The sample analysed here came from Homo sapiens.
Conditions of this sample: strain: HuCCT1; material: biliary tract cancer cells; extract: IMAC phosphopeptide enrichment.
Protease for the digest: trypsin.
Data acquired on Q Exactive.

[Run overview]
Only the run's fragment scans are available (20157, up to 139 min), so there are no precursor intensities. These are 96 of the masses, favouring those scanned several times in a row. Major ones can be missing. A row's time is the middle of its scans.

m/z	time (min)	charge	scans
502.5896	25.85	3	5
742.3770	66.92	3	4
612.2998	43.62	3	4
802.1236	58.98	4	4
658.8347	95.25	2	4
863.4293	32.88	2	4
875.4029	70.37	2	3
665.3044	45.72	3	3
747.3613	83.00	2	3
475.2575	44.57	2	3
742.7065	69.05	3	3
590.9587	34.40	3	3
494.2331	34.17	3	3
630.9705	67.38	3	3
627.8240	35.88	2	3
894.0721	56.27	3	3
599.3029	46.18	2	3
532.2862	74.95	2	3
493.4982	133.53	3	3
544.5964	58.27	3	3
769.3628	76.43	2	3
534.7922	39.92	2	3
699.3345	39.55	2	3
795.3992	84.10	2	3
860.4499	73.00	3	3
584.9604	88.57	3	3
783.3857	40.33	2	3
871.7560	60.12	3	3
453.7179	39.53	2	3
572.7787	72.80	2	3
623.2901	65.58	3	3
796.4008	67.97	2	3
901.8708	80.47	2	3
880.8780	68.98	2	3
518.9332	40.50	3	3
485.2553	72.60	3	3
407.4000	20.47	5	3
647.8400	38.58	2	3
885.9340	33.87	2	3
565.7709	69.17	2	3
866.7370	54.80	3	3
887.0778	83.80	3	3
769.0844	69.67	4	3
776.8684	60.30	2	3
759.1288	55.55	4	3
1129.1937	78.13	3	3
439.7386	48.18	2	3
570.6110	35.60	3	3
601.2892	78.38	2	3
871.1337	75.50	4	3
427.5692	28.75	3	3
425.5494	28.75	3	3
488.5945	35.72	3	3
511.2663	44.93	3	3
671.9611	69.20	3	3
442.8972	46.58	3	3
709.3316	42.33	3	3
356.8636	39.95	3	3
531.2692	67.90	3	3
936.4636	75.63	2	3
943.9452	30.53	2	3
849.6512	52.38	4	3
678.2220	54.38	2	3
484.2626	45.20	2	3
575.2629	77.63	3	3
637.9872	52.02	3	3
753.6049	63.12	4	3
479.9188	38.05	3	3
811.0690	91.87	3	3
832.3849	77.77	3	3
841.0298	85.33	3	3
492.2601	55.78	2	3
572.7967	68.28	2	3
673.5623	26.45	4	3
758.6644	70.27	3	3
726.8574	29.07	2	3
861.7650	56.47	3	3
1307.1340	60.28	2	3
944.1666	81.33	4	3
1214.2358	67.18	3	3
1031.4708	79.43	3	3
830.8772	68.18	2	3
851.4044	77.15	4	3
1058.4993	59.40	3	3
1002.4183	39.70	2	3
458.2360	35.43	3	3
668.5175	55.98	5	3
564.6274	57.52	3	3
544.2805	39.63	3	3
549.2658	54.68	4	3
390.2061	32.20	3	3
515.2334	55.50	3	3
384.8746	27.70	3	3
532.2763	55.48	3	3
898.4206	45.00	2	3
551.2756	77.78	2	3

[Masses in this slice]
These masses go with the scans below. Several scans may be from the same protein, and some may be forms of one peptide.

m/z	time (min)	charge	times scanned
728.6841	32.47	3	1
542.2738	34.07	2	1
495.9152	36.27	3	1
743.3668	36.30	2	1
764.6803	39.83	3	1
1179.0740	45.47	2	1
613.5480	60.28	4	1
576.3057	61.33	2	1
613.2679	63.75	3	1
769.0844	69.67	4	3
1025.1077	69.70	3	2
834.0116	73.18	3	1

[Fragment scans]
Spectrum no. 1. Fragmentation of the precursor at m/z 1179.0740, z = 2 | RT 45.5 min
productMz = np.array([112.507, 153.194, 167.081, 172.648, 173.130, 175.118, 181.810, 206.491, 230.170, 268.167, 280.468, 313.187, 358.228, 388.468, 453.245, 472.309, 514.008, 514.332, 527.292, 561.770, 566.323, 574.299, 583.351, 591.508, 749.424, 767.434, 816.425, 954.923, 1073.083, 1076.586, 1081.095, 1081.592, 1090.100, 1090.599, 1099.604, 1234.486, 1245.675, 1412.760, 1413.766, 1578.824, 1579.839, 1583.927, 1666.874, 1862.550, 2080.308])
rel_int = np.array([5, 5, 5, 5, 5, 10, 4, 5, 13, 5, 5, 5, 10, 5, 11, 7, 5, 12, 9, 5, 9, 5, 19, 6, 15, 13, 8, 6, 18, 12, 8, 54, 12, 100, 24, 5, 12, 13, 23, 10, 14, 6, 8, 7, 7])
Peak labels: y1 (175.12), y5 (527.29), y12 (1076.59), y16 (1412.76), b1 (358.23), b2 (514.33), y4-NH3 (453.25), y18-H3PO4 (1578.82), b3-H3PO4 (583.35), intact tag (230.17), y18-H3PO4 isotope (1579.84)
Sequences that fit:
- (tmt)-QRS(ph)PS(ph)PAPAPAPAAAAGPPTR: strong, 90%

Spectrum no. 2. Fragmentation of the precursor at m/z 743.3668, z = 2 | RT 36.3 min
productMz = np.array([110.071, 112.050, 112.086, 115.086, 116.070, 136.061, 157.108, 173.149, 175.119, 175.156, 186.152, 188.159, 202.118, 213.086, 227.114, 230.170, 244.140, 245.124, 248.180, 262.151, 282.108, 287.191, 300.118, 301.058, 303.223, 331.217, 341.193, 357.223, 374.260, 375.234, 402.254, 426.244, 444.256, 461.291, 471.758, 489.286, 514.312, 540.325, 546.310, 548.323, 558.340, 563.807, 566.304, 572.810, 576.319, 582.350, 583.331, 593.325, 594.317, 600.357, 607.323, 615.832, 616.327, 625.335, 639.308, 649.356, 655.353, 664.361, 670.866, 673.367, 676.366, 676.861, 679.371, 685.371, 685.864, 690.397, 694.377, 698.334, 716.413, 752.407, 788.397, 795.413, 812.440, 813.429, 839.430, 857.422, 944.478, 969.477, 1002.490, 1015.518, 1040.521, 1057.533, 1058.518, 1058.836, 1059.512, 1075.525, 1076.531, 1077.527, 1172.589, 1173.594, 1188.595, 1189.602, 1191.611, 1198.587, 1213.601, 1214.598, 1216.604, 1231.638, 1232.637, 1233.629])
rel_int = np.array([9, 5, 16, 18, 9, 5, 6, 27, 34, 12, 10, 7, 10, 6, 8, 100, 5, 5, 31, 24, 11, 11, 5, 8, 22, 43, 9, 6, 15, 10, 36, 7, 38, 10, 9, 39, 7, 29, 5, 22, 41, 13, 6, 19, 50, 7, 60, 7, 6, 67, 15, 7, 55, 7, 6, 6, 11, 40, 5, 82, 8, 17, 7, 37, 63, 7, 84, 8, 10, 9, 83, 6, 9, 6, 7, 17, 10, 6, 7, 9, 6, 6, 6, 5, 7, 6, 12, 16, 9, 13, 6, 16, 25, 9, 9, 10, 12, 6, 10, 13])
Peak labels: y1 (175.12), y2 (262.15), y5 (698.33), b1 (331.22), b2 (402.25), b3 (489.29), b4 (576.32), b5 (673.37), b6 (788.40), y1-H2O (157.11), y2-H2O (244.14), y2-NH3 (245.12), y4-NH3 (514.31), y5-H3PO4 (600.36), y7-H3PO4 (812.44), y10-H3PO4 (1057.53), b7-H3PO4 (857.42), b9-H3PO4++ (563.81), b10-H3PO4++ (607.32), a1 (303.22), a2 (374.26), a3 (461.29), a4 (548.32), parent-H3PO4++ (694.38), int SPD-H2O (282.11), int SPD (300.12), int LRS (357.22), imm. R-NH3 (112.09), intact tag (230.17)
Sequences that fit:
- (tmt)-TASSPDS(ph)LRSR: strong, 90%
- (tmt)-TASSPDSLRS(ph)R: very weak, 10%
The doubt is over which residue is modified.

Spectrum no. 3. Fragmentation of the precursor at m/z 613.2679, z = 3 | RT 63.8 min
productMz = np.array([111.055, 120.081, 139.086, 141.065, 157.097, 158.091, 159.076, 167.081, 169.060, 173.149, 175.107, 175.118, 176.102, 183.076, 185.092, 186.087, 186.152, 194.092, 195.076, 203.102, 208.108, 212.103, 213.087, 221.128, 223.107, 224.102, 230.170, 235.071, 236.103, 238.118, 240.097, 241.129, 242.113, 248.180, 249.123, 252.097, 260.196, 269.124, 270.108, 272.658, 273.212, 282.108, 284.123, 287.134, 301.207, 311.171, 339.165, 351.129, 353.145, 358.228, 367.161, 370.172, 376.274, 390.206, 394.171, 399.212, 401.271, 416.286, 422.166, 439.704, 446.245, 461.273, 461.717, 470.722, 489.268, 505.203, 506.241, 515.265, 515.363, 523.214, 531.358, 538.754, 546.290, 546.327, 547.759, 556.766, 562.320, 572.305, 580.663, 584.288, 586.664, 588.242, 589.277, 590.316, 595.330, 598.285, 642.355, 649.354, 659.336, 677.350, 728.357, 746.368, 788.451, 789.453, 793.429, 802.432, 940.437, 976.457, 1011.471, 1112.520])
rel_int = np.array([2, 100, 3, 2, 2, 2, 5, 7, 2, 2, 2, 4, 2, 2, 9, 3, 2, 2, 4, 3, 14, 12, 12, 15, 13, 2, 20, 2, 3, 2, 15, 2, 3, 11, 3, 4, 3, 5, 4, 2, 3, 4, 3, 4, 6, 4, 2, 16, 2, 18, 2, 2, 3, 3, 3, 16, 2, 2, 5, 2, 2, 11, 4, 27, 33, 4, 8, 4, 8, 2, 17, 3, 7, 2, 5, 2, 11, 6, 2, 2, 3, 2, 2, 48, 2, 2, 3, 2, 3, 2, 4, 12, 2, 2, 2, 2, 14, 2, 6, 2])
Peak labels: y2 (223.11), b1 (301.21), b2 (358.23), b3 (489.27), b4 (590.32), b5 (677.35), b4-H2O (572.31), b5-H2O (659.34), b6-H3PO4 (746.37), a1 (273.21), a3 (461.27), a4 (562.32), a5 (649.35), int TGQ-H2O (269.12), int PDA (284.12), int TGQ (287.13), imm. F (120.08), intact tag (230.17)
Sequences that fit:
- (tmt)-AGMTSS(ph)PDATTGQTFG: very weak, 30%
- (tmt)-AGMTSSPDAT(ph)TGQTFG: very weak, 25%
- (tmt)-AGMTSSPDATT(ph)GQTFG: very weak, 20%
- (tmt)-AGMTSSPDATTGQT(ph)FG: very weak, 15%
The doubt is over which residue is modified.

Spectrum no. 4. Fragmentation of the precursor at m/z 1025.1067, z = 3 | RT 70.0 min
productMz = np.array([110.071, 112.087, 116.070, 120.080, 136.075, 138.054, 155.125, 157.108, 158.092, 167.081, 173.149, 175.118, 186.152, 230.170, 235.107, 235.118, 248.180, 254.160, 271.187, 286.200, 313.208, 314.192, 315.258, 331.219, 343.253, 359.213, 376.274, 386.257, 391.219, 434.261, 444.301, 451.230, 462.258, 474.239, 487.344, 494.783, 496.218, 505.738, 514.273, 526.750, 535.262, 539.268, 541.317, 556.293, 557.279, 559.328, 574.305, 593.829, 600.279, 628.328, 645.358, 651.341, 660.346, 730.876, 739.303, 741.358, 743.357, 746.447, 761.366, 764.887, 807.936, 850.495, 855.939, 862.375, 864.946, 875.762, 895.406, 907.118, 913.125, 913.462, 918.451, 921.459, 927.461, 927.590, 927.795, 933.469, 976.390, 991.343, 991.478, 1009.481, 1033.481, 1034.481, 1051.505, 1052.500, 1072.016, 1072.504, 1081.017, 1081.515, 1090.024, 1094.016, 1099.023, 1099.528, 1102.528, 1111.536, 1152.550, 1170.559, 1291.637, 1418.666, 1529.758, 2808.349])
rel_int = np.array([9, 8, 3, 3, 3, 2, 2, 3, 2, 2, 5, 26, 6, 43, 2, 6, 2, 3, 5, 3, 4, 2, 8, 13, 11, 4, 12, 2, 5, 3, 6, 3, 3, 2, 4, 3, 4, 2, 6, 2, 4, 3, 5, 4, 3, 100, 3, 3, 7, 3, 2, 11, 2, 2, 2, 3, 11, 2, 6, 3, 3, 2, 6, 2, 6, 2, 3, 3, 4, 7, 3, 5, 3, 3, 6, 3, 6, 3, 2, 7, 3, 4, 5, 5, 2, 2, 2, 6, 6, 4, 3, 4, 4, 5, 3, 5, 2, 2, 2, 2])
Peak labels: y1 (175.12), y2 (331.22), y4 (574.31), y8++ (535.26), b1 (343.25), b2 (444.30), b3 (559.33), y1-H2O (157.11), y1-NH3 (158.09), y2-H2O (313.21), y2-NH3 (314.19), y4-H2O (556.29), y4-NH3 (557.28), y8-H2O (1051.51), y8-NH3++ (526.75), b3-H2O (541.32), b9-H3PO4++ (593.83), b10-H3PO4++ (651.34), a1 (315.26), int PHR (391.22), int PHRA (462.26), int PPWD (496.22), int PPWDQD (739.30), imm. H (110.07), imm. R-NH3 (112.09), intact tag (230.17), y8-H2O isotope (1052.50)
Sequences that fit:
- (tmt)-LTDPHRAPS(ph)DTGS(ph)LS(ph)PPWDQDRR: weak, 50%
- (tmt)-LTDPHRAPS(ph)DT(ph)GSLS(ph)PPWDQDRR: very weak, 30%
- something else: very weak, 20%
The doubt is over which residue is modified.

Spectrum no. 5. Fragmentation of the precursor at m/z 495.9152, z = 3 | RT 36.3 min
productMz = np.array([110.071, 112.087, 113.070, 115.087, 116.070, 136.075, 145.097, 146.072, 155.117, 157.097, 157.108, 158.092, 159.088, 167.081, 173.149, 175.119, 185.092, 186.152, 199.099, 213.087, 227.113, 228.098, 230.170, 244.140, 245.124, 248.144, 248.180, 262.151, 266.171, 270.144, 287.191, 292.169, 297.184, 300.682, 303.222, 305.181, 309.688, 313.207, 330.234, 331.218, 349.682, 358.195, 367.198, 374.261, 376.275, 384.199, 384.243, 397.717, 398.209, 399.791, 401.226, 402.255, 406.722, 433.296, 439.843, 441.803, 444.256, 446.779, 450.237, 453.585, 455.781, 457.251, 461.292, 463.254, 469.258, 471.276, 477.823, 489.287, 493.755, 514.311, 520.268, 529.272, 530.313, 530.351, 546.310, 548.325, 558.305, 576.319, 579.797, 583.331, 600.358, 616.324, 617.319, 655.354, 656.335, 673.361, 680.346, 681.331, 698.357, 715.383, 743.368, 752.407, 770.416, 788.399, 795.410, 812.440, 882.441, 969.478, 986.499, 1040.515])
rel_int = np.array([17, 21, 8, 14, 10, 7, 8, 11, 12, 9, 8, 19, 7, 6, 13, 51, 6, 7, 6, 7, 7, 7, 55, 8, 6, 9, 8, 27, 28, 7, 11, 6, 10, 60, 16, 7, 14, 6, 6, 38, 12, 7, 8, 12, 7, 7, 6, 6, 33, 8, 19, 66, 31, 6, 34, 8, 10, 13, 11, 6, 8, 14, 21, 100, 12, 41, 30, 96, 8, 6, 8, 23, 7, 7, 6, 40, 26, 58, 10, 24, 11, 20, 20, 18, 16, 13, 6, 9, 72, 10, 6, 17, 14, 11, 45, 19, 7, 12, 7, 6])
Same neutral mass as scan 2, at another charge and at about the same time. Recurring here: scan 2's b1, b2, b3, b4, b6, y1 and y2.
Peak labels: y1 (175.12), y2 (262.15), y4++ (266.17), b1 (331.22), b2 (402.26), b3 (489.29), b4 (576.32), b6 (788.40), y1-H2O (157.11), y1-NH3 (158.09), y2-H2O (244.14), y2-NH3 (245.12), y3-NH3 (401.23), y4-NH3 (514.31), y5-H3PO4 (600.36), y5-H3PO4++ (300.68), y6-H3PO4 (715.38), y6-H3PO4++ (358.20), y7-H3PO4 (812.44), y7-H3PO4++ (406.72), y8-H3PO4++ (450.24), y9-H3PO4 (986.50), y9-H3PO4++ (493.76), y10-H3PO4++ (529.27), b2-H2O (384.24), b3-H2O (471.28), b4-H2O (558.31), a1 (303.22), a2 (374.26), a3 (461.29), a4 (548.33), parent-H3PO4+++ (463.25), parent++ (743.37), int SP-CO (157.10), int SP-H2O (167.08), int SP (185.09), int PD (213.09), imm. R-NH3 (112.09), intact tag (230.17)
Sequences that fit:
- (tmt)-TASSPDS(ph)LRSR: very strong, 99%

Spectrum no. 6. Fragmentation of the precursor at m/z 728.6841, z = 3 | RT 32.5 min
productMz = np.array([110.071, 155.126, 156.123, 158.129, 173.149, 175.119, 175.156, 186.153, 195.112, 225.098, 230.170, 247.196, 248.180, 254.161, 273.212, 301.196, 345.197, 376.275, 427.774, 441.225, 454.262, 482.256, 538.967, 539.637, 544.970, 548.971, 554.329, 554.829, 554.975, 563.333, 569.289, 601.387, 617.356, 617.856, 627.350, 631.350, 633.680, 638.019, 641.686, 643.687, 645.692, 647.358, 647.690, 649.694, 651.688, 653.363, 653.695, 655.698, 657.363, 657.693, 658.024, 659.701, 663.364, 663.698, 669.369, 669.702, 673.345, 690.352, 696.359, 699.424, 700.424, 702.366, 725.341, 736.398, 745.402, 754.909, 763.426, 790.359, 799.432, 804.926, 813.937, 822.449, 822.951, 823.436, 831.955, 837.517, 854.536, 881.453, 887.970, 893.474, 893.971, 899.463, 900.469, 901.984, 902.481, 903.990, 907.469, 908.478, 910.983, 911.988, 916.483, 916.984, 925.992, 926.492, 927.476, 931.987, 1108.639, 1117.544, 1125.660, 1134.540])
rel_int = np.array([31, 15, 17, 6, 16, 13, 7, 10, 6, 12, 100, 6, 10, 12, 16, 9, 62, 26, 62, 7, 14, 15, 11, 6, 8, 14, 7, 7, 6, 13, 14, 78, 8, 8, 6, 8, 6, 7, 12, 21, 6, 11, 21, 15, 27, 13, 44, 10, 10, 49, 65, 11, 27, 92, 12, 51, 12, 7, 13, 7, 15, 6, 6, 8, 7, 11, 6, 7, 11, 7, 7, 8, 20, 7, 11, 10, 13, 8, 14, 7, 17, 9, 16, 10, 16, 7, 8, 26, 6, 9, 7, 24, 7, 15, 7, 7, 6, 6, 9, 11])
Peak labels: y1 (376.28), y3 (601.39), y3++ (301.20), y5 (854.54), y5++ (427.77), b1 (345.20), b2 (482.26), b3 (569.29), y5-NH3 (837.52), y8-H3PO4++ (554.33), b5-H3PO4 (725.34), b6-H3PO4++ (441.23), a2 (454.26), imm. H (110.07), intact tag (230.17), y8-H3PO4++ isotope (554.83)
Sequences that fit:
- (tmt)-DHSSS(ph)RPSS(ph)PRPQK(tmt): weak, 55%
- (tmt)-DHSS(ph)SRPSS(ph)PRPQK(tmt): very weak, 35%
The doubt is over which residue is modified.

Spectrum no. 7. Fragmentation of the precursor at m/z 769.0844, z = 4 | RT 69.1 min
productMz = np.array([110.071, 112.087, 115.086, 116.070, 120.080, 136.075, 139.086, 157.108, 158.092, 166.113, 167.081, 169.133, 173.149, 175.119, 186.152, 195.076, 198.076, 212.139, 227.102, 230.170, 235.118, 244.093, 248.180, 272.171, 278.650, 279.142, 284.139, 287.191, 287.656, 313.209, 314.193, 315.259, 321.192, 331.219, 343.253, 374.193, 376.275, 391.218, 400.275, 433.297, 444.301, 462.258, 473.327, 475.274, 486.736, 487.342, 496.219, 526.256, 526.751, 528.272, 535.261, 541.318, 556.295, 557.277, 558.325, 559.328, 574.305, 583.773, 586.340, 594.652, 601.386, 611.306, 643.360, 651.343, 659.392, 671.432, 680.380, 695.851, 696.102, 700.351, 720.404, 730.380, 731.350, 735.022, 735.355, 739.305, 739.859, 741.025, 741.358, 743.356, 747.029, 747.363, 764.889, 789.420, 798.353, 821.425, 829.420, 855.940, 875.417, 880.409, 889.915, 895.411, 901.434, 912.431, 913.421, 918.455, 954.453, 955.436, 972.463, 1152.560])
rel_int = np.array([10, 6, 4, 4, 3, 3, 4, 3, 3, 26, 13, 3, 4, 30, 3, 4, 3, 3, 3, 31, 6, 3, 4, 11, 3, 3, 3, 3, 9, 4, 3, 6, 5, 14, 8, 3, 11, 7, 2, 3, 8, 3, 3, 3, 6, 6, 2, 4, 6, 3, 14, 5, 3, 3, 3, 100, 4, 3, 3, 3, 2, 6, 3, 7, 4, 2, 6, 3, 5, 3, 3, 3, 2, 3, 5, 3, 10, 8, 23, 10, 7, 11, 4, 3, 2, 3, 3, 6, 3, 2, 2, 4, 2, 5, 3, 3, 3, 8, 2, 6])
Peak labels: y1 (175.12), y2 (331.22), y2++ (166.11), y4 (574.31), y4++ (287.66), y6 (875.42), y7 (972.46), y7++ (486.74), y8++ (535.26), b1 (343.25), b2 (444.30), b3 (559.33), b6++ (475.27), y1-H2O (157.11), y1-NH3 (158.09), y2-H2O (313.21), y2-NH3 (314.19), y4-H2O (556.30), y4-NH3 (557.28), y4-H2O++ (278.65), y4-NH3++ (279.14), y7-H2O (954.45), y7-NH3 (955.44), y8-H2O++ (526.26), y8-NH3++ (526.75), b3-H2O (541.32), b10-H3PO4++ (651.34), b12-H3PO4++ (730.38), a1 (315.26), int PH (235.12), int DQ (244.09), int PW (284.14), int PHR (391.22), int PHRA (462.26), int PPWD (496.22), int PPWDQD (739.31), int PWDQDR (798.35), imm. H (110.07), imm. R-NH3 (112.09), intact tag (230.17)
Sequences that fit:
- (tmt)-LTDPHRAPS(ph)DTGS(ph)LS(ph)PPWDQDRR: moderate, 70%
- (tmt)-LTDPHRAPS(ph)DT(ph)GSLS(ph)PPWDQDRR: very weak, 20%
The doubt is over which residue is modified.

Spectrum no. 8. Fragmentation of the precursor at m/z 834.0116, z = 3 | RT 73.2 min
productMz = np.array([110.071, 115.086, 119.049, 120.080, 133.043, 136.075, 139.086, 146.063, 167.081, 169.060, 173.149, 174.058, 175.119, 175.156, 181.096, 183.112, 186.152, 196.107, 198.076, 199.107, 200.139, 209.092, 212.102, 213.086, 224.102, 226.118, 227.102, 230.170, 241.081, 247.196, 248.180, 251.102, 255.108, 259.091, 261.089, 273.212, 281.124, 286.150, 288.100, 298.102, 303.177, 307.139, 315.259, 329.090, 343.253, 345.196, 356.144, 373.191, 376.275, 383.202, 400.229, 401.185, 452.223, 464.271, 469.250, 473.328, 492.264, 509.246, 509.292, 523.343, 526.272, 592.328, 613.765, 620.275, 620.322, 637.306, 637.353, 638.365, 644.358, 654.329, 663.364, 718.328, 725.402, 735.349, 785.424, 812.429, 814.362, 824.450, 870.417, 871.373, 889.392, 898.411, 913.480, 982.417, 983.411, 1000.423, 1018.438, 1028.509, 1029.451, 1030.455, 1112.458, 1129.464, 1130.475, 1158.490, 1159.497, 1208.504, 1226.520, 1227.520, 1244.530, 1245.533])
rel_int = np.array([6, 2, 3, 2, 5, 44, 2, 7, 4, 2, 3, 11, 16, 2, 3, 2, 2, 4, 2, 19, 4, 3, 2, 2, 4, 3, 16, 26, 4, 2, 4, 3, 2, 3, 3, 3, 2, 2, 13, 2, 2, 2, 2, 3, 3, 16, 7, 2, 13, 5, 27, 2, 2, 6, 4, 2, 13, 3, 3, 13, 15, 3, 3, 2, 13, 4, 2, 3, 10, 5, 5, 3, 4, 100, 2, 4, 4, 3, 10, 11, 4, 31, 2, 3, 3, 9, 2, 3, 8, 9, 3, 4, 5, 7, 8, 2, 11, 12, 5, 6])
Peak labels: y1 (376.28), y2 (523.34), y3 (638.37), y4 (725.40), y5 (812.43), y6 (913.48), y7 (1028.51), b1 (174.06), b2 (288.10), b3 (401.19), a1 (146.06), a3 (373.19), imm. F (120.08), imm. C(cam) (133.04), intact tag (230.17)
Sequences that fit:
- (ac)-MNISGSSC(cam)GS(ph)PNSADTSSDFK(tmt): weak, 55%
- (ac)-MNISGSSC(cam)GSPNS(ph)ADTSSDFK(tmt): very weak, 15%
- (ac)-MNISGSS(ph)C(cam)GSPNSADTSSDFK(tmt): very weak, 5%
- (ac)-MNISGS(ph)SC(cam)GSPNSADTSSDFK(tmt): very weak, 5%
- something else: very weak, 20%
The doubt is over which residue is modified.

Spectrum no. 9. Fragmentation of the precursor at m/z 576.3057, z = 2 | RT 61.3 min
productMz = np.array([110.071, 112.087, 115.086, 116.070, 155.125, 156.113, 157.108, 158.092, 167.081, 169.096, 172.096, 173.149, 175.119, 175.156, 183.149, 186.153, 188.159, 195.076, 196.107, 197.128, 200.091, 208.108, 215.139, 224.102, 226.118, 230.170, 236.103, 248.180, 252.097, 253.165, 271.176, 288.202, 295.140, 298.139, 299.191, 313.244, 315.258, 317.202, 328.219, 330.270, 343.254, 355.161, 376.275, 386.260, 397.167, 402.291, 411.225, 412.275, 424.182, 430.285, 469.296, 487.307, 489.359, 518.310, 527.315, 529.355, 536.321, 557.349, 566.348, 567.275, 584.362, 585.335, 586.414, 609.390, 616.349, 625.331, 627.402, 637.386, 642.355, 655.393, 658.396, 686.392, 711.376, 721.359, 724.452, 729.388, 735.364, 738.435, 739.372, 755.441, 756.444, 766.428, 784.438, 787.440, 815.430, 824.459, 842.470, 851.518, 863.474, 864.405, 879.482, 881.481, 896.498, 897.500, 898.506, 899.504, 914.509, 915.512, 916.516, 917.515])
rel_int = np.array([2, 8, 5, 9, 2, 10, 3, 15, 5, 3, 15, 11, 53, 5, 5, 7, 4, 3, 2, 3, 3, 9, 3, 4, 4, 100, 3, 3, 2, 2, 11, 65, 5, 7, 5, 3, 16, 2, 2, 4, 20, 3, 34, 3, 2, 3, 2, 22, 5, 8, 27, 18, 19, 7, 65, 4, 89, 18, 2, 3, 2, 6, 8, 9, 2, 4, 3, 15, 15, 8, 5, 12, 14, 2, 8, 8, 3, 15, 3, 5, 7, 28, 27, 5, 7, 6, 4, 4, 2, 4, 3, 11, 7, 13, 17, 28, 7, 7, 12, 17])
Peak labels: y1 (175.12), y2 (288.20), y5 (585.34), y6 (642.36), b1 (343.25), b3 (567.28), b5 (735.36), b6 (864.41), y1-H2O (157.11), y1-NH3 (158.09), y2-NH3 (271.18), y6-NH3 (625.33), y7-H3PO4 (711.38), b2-H3PO4 (412.28), b3-H3PO4 (469.30), b4-H3PO4 (566.35), b5-H3PO4 (637.39), b6-H3PO4 (766.43), a1 (315.26), parent-H3PO4++ (527.32), int GPA (226.12), int PAE (298.14), int GPAE (355.16), int PAEL (411.23), imm. R-NH3 (112.09), intact tag (230.17)
Sequences that fit:
- (tmt)-LS(ph)GPAELR: very strong, 99%

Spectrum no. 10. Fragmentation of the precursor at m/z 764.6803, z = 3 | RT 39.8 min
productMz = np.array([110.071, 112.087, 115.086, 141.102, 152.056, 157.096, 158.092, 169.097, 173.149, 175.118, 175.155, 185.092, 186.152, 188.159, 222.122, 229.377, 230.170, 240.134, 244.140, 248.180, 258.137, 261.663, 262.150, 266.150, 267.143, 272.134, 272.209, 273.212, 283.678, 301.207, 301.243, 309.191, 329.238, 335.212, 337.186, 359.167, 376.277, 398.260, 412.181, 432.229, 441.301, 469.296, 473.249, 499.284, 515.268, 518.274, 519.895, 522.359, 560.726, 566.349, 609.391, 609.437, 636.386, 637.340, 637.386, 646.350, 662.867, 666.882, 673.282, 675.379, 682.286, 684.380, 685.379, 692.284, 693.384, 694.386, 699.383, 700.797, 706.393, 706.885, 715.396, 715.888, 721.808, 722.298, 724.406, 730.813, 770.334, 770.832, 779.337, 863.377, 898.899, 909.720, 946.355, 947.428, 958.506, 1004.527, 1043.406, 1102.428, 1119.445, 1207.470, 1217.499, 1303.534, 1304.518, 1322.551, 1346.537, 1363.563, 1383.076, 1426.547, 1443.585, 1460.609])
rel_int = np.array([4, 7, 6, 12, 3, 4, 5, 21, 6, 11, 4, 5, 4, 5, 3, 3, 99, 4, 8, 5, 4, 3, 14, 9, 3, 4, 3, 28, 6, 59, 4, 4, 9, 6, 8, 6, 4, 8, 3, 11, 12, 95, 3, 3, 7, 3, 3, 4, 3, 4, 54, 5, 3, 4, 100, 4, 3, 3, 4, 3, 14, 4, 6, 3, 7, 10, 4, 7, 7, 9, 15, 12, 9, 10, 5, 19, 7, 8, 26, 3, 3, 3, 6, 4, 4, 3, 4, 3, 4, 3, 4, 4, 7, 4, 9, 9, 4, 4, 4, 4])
Peak labels: y1 (175.12), b1 (301.21), b2 (398.26), b3 (469.30), b4 (566.35), b5 (637.39), y1-NH3 (158.09), y2-H3PO4 (244.14), y3-H3PO4 (359.17), y4-H3PO4 (515.27), y4-H3PO4++ (258.14), y13-H3PO4 (1363.56), y13-H3PO4++ (682.29), y14-H3PO4 (1460.61), y14-H3PO4++ (730.81), y15-H3PO4++ (779.34), y17-H3PO4++ (863.38), y18-H3PO4++ (898.90), y19-H3PO4++ (947.43), a1 (273.21), a3 (441.30), a5 (609.39), int PA-CO (141.10), int PS-CO (157.10), int PA (169.10), int PS (185.09), int APA (240.13), int PAP (266.15), int DR (272.13), int PAPA (337.19), imm. R-NH3 (112.09), intact tag (230.17)
Sequences that fit:
- (tmt)-APAPAPPPSGSTSC(cam)GDRDS(ph)R: moderate, 80%
- something else: very weak, 20%

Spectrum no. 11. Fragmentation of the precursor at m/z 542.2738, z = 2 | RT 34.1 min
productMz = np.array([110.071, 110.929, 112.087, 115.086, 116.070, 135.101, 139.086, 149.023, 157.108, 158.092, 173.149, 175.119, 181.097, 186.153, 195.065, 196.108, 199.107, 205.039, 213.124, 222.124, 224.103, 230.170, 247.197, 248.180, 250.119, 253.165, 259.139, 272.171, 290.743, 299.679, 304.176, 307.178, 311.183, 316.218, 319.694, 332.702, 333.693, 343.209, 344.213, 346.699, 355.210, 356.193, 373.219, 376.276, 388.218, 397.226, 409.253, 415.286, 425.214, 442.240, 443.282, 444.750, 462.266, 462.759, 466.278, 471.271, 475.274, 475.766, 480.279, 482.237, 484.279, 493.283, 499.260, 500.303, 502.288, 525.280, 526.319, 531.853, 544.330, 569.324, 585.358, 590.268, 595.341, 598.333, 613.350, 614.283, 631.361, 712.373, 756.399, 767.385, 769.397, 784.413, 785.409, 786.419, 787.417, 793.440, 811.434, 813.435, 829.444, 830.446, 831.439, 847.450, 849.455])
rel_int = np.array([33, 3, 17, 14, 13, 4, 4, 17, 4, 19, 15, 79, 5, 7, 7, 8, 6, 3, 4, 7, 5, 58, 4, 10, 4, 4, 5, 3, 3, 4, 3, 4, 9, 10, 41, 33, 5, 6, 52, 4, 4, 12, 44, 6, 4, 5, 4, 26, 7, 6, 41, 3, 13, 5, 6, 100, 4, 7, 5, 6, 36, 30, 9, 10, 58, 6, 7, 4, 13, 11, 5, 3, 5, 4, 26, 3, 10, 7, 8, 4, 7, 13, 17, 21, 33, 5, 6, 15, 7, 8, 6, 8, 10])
Peak labels: y1 (175.12), y3 (373.22), b1 (344.21), b2 (443.28), b3 (544.33), y1-H2O (157.11), y1-NH3 (158.09), y2-NH3 (259.14), y3-H2O (355.21), y3-NH3 (356.19), y4-H3PO4 (442.24), b3-H2O (526.32), b4-H3PO4 (613.35), a1 (316.22), a2 (415.29), parent-H3PO4++ (493.28), imm. R-NH3 (112.09), intact tag (230.17)
Sequences that fit:
- (tmt)-NVTS(ph)PTR: strong, 95%

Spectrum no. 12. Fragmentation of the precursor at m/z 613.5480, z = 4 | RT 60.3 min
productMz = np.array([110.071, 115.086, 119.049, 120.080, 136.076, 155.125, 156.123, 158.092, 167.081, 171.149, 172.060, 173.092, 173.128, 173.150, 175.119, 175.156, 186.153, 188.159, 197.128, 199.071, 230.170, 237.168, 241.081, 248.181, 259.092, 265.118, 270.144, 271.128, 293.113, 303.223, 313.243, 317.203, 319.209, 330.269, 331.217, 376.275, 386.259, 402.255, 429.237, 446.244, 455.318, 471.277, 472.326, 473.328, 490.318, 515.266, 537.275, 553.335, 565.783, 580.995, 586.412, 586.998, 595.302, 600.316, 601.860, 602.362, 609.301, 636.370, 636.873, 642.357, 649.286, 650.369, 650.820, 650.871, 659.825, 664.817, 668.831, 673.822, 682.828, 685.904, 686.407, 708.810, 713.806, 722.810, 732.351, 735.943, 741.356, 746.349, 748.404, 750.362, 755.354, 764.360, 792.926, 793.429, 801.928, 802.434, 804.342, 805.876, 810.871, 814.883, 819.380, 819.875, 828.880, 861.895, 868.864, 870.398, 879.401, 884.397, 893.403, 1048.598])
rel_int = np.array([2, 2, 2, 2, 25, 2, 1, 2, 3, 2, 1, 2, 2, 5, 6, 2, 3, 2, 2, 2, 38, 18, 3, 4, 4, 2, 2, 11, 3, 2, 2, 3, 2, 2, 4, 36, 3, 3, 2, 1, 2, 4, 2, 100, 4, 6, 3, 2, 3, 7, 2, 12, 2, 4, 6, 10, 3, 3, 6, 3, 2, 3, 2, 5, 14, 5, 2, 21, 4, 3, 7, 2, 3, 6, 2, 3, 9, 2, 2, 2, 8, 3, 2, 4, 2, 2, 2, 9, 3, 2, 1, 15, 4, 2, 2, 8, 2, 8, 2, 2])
Peak labels: y1 (376.28), y2 (473.33), y2++ (237.17), y3 (586.41), b1 (331.22), b2 (402.26), b11++ (722.81), b12++ (804.34), b13++ (868.86), y2-H2O (455.32), b3-H3PO4 (471.28), b4-H3PO4 (600.32), b6-H3PO4++ (429.24), b8-H3PO4++ (537.28), b9-H3PO4++ (565.78), b10-H2O++ (649.29), b11-H3PO4++ (673.82), b11-H2O++ (713.81), b12-H3PO4++ (755.35), b13-H3PO4++ (819.88), b14-H3PO4++ (884.40), a1 (303.22), int EE-H2O (241.08), int EE (259.09), int EY-CO (265.12), int EY (293.11), imm. Y (136.08), intact tag (230.17)
Sequences that fit:
- (tmt)-TAS(ph)ETRSEGSEYEEIPK(tmt): moderate, 80%
- (tmt)-TASET(ph)RSEGSEYEEIPK(tmt): very weak, 15%
The doubt is over which residue is modified.

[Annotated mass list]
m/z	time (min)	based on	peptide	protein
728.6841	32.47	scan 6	(tmt)-DHSSS(ph)RPSS(ph)PRPQK(tmt) (site uncertain)	BTBD10
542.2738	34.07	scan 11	(tmt)-NVTS(ph)PTR	BTBD10
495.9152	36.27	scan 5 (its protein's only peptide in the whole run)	(tmt)-TASSPDS(ph)LRSR	PLXNA1 (or a close relative) (rests on one peptide)
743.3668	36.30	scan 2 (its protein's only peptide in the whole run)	(tmt)-TASSPDS(ph)LRSR (site uncertain)	PLXNA1 (or a close relative) (rests on one peptide)
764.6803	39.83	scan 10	(tmt)-APAPAPPPSGSTSC(cam)GDRDS(ph)R (uncertain)	SCAF1, if the peptide is right
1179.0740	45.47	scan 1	(tmt)-QRS(ph)PS(ph)PAPAPAPAAAAGPPTR	SCAF1
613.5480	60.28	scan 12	(tmt)-TAS(ph)ETRSEGSEYEEIPK(tmt) (site uncertain)	PRRC2A
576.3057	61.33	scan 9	(tmt)-LS(ph)GPAELR	MIA2 (or a close relative)
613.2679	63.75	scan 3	(tmt)-AGMTSS(ph)PDATTGQTFG (site uncertain)	ZNF148
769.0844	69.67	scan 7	(tmt)-LTDPHRAPS(ph)DTGS(ph)LS(ph)PPWDQDRR (site uncertain)	MIA2
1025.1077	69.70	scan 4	(tmt)-LTDPHRAPS(ph)DTGS(ph)LS(ph)PPWDQDRR (uncertain)	MIA2, if the peptide is right
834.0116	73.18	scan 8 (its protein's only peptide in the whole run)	(ac)-MNISGSSC(cam)GS(ph)PNSADTSSDFK(tmt) (site uncertain)	RBBP8 (rests on one peptide)

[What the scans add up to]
- Scans 6 and 11: 2 peptides of BTB/POZ domain-containing protein 10 (BTBD10, Q9BSF8). These scans cover residues 89-95 and 104-117 of its 475 residues.
- Scans 7 and 9: 2 peptides of Melanoma inhibitory activity protein 2 (MIA2, Q96PC5). These scans cover residues 1190-1212 and 1242-1249 of its 1412 residues. 1 of the peptides could also come from a close relative. Scan 4 may belong here too.